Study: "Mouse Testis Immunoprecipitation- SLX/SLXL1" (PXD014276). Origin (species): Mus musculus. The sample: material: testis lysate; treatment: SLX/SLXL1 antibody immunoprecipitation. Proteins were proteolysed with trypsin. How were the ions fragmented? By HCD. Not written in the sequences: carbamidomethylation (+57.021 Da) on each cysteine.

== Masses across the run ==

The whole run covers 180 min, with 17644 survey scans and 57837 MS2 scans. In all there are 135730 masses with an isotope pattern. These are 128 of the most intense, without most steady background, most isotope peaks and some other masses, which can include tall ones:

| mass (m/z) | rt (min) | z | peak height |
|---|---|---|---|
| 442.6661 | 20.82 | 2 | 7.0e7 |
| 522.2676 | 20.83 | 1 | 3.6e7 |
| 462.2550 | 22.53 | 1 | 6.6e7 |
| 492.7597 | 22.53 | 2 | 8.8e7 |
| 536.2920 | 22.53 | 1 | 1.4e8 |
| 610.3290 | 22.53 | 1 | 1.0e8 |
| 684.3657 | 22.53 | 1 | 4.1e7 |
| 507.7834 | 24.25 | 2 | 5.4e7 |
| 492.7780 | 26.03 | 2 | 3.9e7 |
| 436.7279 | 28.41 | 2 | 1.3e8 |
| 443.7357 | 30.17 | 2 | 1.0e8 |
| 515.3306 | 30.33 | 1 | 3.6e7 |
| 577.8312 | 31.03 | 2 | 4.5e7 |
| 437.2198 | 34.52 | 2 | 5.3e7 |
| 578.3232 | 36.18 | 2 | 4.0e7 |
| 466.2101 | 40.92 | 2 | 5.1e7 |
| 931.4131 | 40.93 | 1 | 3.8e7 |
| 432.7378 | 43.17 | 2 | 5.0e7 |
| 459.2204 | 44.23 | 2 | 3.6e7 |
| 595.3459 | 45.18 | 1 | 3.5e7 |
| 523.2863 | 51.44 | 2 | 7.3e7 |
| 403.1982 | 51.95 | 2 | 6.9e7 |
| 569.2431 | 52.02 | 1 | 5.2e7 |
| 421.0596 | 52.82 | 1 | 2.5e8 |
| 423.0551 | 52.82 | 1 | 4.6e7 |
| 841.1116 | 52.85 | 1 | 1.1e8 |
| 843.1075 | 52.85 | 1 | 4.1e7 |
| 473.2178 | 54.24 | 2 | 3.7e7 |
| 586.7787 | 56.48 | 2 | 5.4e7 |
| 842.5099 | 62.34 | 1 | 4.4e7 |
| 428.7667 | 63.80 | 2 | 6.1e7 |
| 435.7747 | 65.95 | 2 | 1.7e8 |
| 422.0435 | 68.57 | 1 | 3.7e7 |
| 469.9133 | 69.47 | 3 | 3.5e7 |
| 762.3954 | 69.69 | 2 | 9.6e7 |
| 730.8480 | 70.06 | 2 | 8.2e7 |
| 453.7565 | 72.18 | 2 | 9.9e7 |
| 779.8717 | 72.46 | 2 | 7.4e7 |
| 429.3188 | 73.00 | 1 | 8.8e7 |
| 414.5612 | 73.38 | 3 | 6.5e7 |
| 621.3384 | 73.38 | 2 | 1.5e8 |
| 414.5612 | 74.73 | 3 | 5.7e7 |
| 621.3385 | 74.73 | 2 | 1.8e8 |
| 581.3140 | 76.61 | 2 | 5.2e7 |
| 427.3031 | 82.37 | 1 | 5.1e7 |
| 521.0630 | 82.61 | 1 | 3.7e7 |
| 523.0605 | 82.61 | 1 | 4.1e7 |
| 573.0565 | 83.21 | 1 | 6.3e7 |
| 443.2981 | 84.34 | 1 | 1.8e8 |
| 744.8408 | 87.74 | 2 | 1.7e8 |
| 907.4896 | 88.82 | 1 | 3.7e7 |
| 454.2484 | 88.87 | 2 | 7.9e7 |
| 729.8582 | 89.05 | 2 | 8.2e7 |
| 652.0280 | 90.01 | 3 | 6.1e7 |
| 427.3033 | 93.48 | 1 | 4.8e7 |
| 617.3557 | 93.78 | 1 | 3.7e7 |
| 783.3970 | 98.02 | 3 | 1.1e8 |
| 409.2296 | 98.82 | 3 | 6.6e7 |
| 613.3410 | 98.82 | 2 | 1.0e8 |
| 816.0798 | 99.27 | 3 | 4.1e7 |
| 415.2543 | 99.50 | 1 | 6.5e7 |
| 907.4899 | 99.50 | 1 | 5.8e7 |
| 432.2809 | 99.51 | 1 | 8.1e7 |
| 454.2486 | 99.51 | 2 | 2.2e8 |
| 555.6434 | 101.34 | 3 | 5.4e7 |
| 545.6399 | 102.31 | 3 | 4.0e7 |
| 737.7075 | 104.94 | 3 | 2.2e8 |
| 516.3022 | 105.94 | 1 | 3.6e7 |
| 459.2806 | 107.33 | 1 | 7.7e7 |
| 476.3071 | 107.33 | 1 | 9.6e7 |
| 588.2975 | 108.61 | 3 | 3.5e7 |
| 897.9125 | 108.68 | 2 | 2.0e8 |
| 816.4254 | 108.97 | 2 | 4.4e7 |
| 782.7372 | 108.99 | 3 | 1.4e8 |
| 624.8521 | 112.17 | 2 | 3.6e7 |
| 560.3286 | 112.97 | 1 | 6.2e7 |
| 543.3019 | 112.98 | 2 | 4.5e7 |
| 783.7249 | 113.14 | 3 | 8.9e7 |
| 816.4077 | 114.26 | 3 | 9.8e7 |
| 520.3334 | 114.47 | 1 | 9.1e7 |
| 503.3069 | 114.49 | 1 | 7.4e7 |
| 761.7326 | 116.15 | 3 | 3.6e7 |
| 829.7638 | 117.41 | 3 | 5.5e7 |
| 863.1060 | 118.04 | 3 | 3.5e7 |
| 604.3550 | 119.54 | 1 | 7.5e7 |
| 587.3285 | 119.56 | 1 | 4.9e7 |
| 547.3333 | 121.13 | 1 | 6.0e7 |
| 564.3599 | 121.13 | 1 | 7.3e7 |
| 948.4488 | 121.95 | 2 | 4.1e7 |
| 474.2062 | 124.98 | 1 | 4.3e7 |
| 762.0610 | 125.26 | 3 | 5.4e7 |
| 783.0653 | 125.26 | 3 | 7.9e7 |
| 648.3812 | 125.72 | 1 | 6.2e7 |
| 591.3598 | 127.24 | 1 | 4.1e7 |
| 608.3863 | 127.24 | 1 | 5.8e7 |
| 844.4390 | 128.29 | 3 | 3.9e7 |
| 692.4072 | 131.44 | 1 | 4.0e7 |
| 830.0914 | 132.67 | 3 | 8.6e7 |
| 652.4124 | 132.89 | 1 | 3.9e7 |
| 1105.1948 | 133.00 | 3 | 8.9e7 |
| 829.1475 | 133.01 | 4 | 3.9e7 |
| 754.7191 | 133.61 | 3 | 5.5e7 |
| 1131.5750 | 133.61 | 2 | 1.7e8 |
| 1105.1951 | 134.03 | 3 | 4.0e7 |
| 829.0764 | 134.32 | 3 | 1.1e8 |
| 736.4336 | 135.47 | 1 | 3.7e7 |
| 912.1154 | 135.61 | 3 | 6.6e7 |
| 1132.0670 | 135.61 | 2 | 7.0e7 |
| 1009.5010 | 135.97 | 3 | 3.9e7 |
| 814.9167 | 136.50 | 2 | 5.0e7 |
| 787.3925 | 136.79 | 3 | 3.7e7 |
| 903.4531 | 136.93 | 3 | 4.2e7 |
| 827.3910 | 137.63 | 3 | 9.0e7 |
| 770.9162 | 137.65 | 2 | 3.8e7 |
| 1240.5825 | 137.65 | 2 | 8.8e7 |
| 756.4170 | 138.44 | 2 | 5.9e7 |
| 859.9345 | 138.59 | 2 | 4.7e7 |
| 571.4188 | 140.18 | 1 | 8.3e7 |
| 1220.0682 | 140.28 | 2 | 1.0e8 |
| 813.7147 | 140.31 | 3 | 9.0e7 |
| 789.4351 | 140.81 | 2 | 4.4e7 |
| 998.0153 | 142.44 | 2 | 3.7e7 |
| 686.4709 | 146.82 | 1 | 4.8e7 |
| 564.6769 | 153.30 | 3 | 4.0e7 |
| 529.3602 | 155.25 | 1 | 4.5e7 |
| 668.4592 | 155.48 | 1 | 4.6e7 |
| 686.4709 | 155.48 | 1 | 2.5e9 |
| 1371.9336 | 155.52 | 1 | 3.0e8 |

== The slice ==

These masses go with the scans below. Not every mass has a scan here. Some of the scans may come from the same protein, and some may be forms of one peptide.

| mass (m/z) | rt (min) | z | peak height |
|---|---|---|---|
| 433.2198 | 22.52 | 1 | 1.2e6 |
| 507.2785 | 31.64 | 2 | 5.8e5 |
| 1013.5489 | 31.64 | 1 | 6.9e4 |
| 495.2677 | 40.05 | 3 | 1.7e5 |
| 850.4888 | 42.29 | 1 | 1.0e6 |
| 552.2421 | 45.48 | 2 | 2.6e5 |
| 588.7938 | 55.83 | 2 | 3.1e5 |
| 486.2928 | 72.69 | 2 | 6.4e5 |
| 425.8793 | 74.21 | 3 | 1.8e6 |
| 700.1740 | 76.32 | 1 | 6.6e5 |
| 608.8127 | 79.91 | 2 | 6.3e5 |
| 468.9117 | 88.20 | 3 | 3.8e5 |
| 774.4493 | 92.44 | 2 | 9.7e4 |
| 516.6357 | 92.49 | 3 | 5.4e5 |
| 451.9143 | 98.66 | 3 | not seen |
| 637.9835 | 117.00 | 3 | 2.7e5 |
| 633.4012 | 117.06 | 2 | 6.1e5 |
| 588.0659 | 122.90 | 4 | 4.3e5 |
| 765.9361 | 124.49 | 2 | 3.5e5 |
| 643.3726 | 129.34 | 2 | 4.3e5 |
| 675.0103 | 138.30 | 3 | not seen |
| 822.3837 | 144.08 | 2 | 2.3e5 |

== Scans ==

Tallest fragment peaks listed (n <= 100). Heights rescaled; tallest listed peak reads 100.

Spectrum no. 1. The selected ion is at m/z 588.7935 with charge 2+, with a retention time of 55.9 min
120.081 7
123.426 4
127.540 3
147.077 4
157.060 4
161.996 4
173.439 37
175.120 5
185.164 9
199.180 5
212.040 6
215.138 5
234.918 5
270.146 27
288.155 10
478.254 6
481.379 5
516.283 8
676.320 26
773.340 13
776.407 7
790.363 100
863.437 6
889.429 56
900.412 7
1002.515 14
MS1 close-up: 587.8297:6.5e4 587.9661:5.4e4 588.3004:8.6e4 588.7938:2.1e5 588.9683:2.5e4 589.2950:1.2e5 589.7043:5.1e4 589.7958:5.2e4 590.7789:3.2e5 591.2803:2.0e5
Rank 1: SSLVNCNNLR
Probability: 0.99
Protein: Leucine-rich repeat and coiled-coil domain-containing protein 1 (Lrrcc1, Q69ZB0)
Explained peaks:
790.363	y(6)
889.429	y(7)
270.146	b(3)-H2O
676.320	y(5)
1002.515	y(8)
773.340	y(6)-NH3
288.155	b(3)
516.283	y(4)
175.120	y(1)
147.077	a(2)
157.060	b(2)-H2O

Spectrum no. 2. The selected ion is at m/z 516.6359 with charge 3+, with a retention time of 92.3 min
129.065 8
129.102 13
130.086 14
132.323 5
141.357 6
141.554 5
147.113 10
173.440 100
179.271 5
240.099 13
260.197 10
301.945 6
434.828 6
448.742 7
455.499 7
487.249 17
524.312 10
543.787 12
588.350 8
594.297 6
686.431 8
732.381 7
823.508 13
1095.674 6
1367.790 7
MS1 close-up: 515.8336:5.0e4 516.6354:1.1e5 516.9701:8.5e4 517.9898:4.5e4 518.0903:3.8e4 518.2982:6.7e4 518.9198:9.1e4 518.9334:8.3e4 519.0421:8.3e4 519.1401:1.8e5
Rank 1: QQVQQLHELLALK
Probability: 0.90
Protein: Leucine-rich repeat and coiled-coil domain-containing protein 1 (Lrrcc1, Q69ZB0)
Explained peaks:
487.249	b(8)-H2O++
130.086	y(1)-NH3
240.099	b(2)-NH3
823.508	y(7)
129.102	y(1)-H2O
543.787	b(9)-H2O++
147.113	y(1)
260.197	y(2)
524.312	y(9)-NH3++
588.350	y(10)-NH3++
594.297	b(5)-H2O

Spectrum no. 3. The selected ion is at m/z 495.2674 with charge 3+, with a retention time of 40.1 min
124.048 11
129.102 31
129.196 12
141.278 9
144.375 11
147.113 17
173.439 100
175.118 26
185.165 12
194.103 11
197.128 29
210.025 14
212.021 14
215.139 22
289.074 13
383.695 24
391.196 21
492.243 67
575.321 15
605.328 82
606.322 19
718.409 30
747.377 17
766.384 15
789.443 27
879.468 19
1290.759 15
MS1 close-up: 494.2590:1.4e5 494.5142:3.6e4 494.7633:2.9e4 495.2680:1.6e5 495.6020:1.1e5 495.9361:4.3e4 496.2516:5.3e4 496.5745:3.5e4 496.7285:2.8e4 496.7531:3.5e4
Rank 1: KDVHSQALITTDR
Probability: 0.99
Protein: Leucine-rich repeat and coiled-coil domain-containing protein 1 (Lrrcc1, Q69ZB0)
Explained peaks:
605.328	y(5)
492.243	y(4)
718.409	y(6)
197.128	int IT-H2O
789.443	y(7)
175.118	y(1)
383.695	b(7)++
215.139	int IT
391.196	y(3)
879.468	b(8)
766.384	b(7)

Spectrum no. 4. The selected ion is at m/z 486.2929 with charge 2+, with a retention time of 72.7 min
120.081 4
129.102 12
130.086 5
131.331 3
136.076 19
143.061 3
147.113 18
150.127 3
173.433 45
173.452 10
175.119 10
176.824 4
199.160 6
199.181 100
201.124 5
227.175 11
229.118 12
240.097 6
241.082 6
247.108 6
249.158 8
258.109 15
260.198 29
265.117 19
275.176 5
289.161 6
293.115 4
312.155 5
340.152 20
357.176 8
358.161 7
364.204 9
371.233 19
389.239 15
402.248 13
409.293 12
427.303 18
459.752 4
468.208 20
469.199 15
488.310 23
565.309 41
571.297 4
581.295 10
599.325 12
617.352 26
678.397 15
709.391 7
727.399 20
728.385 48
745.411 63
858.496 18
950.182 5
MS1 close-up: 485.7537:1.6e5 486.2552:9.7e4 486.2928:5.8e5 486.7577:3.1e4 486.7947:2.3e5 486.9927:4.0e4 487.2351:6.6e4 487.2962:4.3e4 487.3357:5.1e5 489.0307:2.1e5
Rank 1: LIQEVELK
Probability: 0.99
Protein: Leucine-rich repeat and coiled-coil domain-containing protein 1 (Lrrcc1, Q69ZB0)
Explained peaks:
199.181	a(2)
745.411	y(6)
728.385	y(6)-NH3
260.198	y(2)
617.352	y(5)
488.310	y(4)
727.399	y(6)-H2O
340.152	int EVE-H2O
371.233	y(3)-H2O
858.496	y(7)
147.113	y(1)
389.239	y(3)
258.109	int QE
229.118	int EV
129.102	y(1)-H2O
227.175	b(2)
364.204	y(6)-H2O++
357.176	int QEV
358.161	int EVE
240.097	int QE-H2O
201.124	int EV-CO
130.086	y(1)-NH3

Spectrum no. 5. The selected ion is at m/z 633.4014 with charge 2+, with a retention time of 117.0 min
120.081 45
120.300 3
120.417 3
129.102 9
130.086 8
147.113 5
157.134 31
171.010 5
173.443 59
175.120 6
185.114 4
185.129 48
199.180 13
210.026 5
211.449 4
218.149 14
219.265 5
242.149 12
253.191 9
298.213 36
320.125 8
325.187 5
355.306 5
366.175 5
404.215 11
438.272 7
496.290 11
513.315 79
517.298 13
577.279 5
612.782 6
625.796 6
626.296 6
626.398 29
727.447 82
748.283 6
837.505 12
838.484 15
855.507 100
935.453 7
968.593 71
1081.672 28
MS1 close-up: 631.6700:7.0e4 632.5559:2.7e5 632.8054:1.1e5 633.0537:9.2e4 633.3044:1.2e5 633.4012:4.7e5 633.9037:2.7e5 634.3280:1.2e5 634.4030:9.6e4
Rank 1: AIILQTLPQLR
Probability: 0.99
Protein: Leucine-rich repeat and coiled-coil domain-containing protein 1 (Lrrcc1, Q69ZB0)
Explained peaks:
855.507	y(7)
727.447	y(6)
513.315	y(4)
968.593	y(8)
185.129	b(2)
298.213	b(3)
157.134	a(2)
626.398	y(5)
1081.672	y(9)
838.484	y(7)-NH3
242.149	int LQ
496.290	y(4)-NH3
175.120	y(1)

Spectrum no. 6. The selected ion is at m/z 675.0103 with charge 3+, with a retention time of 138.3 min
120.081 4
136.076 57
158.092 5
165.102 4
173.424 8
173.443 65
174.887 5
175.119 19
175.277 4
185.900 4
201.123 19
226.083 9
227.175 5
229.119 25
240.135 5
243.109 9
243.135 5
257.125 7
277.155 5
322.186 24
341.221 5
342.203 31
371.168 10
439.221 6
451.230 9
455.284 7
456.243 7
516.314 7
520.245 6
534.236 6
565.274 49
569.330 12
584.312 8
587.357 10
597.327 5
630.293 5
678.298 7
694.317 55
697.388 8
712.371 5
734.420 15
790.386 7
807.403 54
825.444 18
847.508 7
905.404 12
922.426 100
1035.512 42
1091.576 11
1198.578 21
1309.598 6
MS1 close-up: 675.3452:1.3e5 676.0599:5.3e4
Rank 1: IDILNQQYLDLENEFR
Probability: 0.99
Protein: Leucine-rich repeat and coiled-coil domain-containing protein 1 (Lrrcc1, Q69ZB0)
Explained peaks:
922.426	y(7)
136.076	Y immonium
694.317	y(5)
807.403	y(6)
565.274	y(4)
1035.512	y(8)
342.203	b(3)
229.119	b(2)
322.186	y(2)
1198.578	y(9)
175.119	y(1)
201.123	a(2)
825.444	b(7)
905.404	y(7)-NH3
569.330	b(5)
371.168	int NQQ
243.109	int NQ
451.230	y(3)
697.388	b(6)
456.243	int DILN
455.284	b(4)
257.125	int QQ
1309.598	y(10)-NH3
243.135	int LE
341.221	int ILN
227.175	int IL
277.155	int YL
158.092	y(1)-NH3
120.081	F immonium

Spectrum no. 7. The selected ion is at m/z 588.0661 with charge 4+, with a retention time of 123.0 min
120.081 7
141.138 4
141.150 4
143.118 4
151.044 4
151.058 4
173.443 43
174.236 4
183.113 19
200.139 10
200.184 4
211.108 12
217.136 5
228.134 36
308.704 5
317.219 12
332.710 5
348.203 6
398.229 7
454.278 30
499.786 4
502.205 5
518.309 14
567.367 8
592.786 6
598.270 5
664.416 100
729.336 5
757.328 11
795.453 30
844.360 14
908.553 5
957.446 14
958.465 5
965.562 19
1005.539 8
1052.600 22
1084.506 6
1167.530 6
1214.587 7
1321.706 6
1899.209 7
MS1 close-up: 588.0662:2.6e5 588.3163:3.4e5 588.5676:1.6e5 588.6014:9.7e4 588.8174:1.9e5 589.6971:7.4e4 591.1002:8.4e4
Rank 1: LNLSYNHINDLSGLMPLHGLK
Probability: 0.99
Protein: Leucine-rich repeat and coiled-coil domain-containing protein 1 (Lrrcc1, Q69ZB0)
Explained peaks:
664.416	y(6)
228.134	b(2)
795.453	y(7)
454.278	y(4)
1052.600	y(10)
965.562	y(9)
518.309	int PLHGL
317.219	y(3)
211.108	b(2)-NH3
200.139	a(2)
567.367	y(5)
398.229	y(7)++
592.786	b(10)++
348.203	int PLH
1167.530	b(10)-NH3
332.710	y(6)++
908.553	y(8)
502.205	int SYNH

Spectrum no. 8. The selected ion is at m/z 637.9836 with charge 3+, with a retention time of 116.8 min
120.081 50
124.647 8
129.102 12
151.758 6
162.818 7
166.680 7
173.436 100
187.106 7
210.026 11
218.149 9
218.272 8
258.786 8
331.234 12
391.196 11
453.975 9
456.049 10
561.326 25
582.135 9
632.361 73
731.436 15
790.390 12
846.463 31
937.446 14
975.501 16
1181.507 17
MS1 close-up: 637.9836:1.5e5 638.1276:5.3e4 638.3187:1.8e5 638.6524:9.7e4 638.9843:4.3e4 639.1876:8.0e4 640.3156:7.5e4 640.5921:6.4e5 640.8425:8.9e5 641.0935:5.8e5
Rank 1: FKDVQDGFEDVATELAK
Probability: 0.99
Protein: Leucine-rich repeat and coiled-coil domain-containing protein 1 (Lrrcc1, Q69ZB0)
Explained peaks:
632.361	y(6)
120.081	F immonium
846.463	y(8)
561.326	y(5)
1181.507	b(10)
975.501	y(9)
731.436	y(7)
937.446	b(8)
129.102	y(1)-H2O
331.234	y(3)
391.196	b(3)
218.149	y(2)

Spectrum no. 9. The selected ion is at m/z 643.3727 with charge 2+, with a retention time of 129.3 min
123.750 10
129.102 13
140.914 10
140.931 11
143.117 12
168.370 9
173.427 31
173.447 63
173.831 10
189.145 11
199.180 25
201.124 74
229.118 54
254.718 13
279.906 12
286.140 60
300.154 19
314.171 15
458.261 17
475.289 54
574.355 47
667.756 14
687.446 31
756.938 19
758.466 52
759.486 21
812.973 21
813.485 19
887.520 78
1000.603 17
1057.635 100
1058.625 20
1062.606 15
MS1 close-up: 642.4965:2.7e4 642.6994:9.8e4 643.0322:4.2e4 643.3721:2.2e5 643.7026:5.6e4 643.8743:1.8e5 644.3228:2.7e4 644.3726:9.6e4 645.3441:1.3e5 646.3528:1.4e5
Rank 1: VEGLEALVNLTK
Probability: 0.99
Protein: Leucine-rich repeat and coiled-coil domain-containing protein 1 (Lrrcc1, Q69ZB0)
Explained peaks:
1057.635	y(10)
887.520	y(8)
201.124	a(2)
286.140	b(3)
229.118	b(2)
475.289	y(4)
758.466	y(7)
574.355	y(5)
687.446	y(6)
300.154	int EGL
1000.603	y(9)
458.261	y(4)-NH3
314.171	int LEA
129.102	y(1)-H2O

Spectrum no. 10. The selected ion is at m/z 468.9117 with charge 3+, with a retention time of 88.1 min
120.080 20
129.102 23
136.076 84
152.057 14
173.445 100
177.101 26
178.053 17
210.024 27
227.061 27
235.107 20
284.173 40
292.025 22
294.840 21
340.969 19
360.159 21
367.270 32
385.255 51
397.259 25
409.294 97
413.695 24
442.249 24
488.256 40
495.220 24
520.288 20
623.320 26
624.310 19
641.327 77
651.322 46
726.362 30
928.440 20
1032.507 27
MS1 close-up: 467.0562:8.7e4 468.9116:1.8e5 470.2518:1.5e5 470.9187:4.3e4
Rank 1: KLMDYIDELHK
Probability: 0.99
Protein: Leucine-rich repeat and coiled-coil domain-containing protein 1 (Lrrcc1, Q69ZB0)
Explained peaks:
136.076	Y immonium
641.327	y(5)
651.322	b(5)
284.173	y(2)
488.256	b(4)
1032.507	y(8)
623.320	y(5)-H2O
397.259	y(3)
495.220	int DELH
129.102	y(1)-H2O
360.159	int LMD
624.310	y(5)-NH3

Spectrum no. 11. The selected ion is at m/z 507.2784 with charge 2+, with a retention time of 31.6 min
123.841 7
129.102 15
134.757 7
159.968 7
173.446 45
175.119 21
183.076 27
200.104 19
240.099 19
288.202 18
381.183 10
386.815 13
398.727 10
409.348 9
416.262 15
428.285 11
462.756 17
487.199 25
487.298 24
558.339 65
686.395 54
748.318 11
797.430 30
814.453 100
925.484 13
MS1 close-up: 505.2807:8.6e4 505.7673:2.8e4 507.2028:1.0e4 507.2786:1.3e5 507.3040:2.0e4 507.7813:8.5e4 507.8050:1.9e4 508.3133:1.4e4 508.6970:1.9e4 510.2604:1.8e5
Rank 1: AQQQAAQIR
Probability: 0.99
Protein: Leucine-rich repeat and coiled-coil domain-containing protein 1 (Lrrcc1, Q69ZB0)
Explained peaks:
814.453	y(7)
558.339	y(5)
686.395	y(6)
797.430	y(7)-NH3
183.076	b(2)-NH3
487.298	y(4)
175.119	y(1)
200.104	b(2)
288.202	y(2)
416.262	y(3)
925.484	y(8)-NH3

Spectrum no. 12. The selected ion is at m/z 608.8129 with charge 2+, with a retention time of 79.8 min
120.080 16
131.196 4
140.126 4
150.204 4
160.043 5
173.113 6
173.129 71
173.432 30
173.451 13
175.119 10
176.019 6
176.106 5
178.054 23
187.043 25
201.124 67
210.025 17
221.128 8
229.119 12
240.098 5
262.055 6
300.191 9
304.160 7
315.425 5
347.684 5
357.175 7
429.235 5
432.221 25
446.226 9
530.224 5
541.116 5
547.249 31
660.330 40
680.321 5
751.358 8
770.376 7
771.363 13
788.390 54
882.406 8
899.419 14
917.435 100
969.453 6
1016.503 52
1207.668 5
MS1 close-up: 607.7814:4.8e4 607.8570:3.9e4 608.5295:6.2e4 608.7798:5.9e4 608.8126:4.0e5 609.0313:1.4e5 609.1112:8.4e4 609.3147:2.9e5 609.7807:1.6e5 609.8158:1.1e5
Rank 1: SLVEQLDQER
Probability: 0.99
Protein: Leucine-rich repeat and coiled-coil domain-containing protein 1 (Lrrcc1, Q69ZB0)
Explained peaks:
917.435	y(7)
173.129	a(2)
201.124	b(2)
788.390	y(6)
1016.503	y(8)
660.330	y(5)
547.249	y(4)
432.221	y(3)
899.419	y(7)-H2O
771.363	y(6)-NH3
229.119	int VE
175.119	y(1)
300.191	b(3)
770.376	y(6)-H2O
357.175	int VEQ
304.160	y(2)
429.235	b(4)
530.224	y(4)-NH3

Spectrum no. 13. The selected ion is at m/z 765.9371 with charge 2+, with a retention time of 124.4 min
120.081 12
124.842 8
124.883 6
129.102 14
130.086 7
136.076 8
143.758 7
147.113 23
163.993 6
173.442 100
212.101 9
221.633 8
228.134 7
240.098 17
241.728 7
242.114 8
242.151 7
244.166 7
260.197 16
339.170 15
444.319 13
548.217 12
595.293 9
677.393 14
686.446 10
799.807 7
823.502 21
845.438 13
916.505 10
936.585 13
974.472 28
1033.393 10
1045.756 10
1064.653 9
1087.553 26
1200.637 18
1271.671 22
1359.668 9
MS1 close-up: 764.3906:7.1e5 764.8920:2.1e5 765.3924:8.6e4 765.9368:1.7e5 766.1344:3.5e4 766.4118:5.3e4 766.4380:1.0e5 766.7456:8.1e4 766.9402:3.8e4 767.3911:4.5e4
Compared with scan 2, this peptide measures about 17.03 Da lighter. The peaks in common include scan 2's y(1), y(2) and y(7).
Rank 1: (-17.03)-QQVQQLHELLALK
Probability: 0.99
Protein: Leucine-rich repeat and coiled-coil domain-containing protein 1 (Lrrcc1, Q69ZB0)
Explained peaks:
974.472	b(8)
1087.553	b(9)
147.113	y(1)
1271.671	b(11)
823.502	y(7)
1200.637	b(10)
240.098	b(2)
260.197	y(2)
339.170	b(3)
129.102	y(1)-H2O
444.319	y(4)
845.438	b(7)
936.585	y(8)
686.446	y(6)
595.293	b(5)
1064.653	y(9)
212.101	a(2)
242.151	int QL
228.134	int QV
130.086	y(1)-NH3

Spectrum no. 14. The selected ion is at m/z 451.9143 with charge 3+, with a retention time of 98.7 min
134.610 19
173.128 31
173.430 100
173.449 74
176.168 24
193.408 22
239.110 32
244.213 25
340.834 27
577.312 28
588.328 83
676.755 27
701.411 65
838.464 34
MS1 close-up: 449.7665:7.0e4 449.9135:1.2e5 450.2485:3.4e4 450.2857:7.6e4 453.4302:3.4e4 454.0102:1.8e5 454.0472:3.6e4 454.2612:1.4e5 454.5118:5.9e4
Rank 1: ISSIDHIWNLR
Probability: 0.90
Protein: Leucine-rich repeat and coiled-coil domain-containing protein 1 (Lrrcc1, Q69ZB0)
Explained peaks:
588.328	y(4)
701.411	y(5)
838.464	y(6)
173.128	a(2)
577.312	y(9)++

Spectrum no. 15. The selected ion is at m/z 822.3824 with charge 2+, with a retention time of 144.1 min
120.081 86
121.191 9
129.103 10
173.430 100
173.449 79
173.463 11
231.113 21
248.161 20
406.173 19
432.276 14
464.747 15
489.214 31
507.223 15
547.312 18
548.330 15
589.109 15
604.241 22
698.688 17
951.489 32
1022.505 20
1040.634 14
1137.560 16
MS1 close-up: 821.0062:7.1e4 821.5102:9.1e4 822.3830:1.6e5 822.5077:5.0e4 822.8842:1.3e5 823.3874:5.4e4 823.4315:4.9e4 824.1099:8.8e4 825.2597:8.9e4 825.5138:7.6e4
Rank 1: (-17.03)-QFFTDAEFQDALTK
Probability: 0.99
Protein: Leucine-rich repeat and coiled-coil domain-containing protein 1 (Lrrcc1, Q69ZB0)
Explained peaks:
120.081	F immonium
951.489	y(8)
489.214	b(4)-H2O
604.241	b(5)-H2O
231.113	a(2)
1022.505	y(9)
248.161	y(2)
406.173	b(3)
547.312	y(5)
1137.560	y(10)
507.223	b(4)
432.276	y(4)
129.103	y(1)-H2O

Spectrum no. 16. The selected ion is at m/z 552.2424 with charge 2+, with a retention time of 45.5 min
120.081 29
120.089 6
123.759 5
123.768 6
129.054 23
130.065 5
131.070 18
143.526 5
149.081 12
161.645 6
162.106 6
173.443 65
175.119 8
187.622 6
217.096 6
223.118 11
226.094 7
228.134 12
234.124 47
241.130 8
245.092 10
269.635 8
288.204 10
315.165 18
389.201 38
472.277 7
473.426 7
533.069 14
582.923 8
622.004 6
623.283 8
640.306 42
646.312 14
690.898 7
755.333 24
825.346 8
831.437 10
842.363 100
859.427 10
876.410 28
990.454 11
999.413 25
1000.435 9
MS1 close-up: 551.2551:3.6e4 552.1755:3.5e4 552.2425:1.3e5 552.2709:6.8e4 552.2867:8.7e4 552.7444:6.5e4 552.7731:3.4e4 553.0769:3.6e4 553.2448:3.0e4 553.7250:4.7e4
Rank 1: NFSDNSTYR
Probability: 0.99
Protein: Leucine-rich repeat and coiled-coil domain-containing protein 1 (Lrrcc1, Q69ZB0)
Explained peaks:
842.363	y(7)
234.124	a(2)
640.306	y(5)
120.081	F immonium
755.333	y(6)
245.092	b(2)-NH3
825.346	y(7)-NH3
623.283	y(5)-NH3
175.119	y(1)

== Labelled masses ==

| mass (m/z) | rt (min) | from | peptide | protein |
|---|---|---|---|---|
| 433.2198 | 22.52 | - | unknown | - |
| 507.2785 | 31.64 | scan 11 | AQQQAAQIR | Lrrcc1 |
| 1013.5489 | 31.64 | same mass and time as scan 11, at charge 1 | AQQQAAQIR | Lrrcc1 |
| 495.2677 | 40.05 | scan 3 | KDVHSQALITTDR | Lrrcc1 |
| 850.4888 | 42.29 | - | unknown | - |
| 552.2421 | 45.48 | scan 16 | NFSDNSTYR | Lrrcc1 |
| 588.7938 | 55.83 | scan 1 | SSLVNCNNLR | Lrrcc1 |
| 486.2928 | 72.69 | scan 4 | LIQEVELK | Lrrcc1 |
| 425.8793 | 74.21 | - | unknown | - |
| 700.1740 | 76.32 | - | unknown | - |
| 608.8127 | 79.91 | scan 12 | SLVEQLDQER | Lrrcc1 |
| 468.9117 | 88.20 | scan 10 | KLMDYIDELHK | Lrrcc1 |
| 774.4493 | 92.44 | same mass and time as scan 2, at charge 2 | QQVQQLHELLALK | Lrrcc1 |
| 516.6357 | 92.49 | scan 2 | QQVQQLHELLALK | Lrrcc1 |
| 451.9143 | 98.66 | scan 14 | ISSIDHIWNLR | Lrrcc1 |
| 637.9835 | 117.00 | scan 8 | FKDVQDGFEDVATELAK | Lrrcc1 |
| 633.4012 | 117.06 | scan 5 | AIILQTLPQLR | Lrrcc1 |
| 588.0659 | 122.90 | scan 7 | LNLSYNHINDLSGLMPLHGLK | Lrrcc1 |
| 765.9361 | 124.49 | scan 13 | (-17.03)-QQVQQLHELLALK | Lrrcc1 |
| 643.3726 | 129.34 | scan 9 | VEGLEALVNLTK | Lrrcc1 |
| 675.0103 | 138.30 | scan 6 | IDILNQQYLDLENEFR | Lrrcc1 |
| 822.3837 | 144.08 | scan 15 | (-17.03)-QFFTDAEFQDALTK | Lrrcc1 |

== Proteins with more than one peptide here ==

- Scans 1, 2, 3, 4, 5, 6, 7, 8, 9, 10, 11, 12, 13, 14, 15 and 16: 15 peptides of Leucine-rich repeat and coiled-coil domain-containing protein 1 (Lrrcc1, Q69ZB0). These scans cover residues 53-63, 97-129, 180-190, 386-395, 410-428, 440-450, 456-468, 530-546, 566-578, 590-603, 623-638 and 648-664 of its 1026 residues.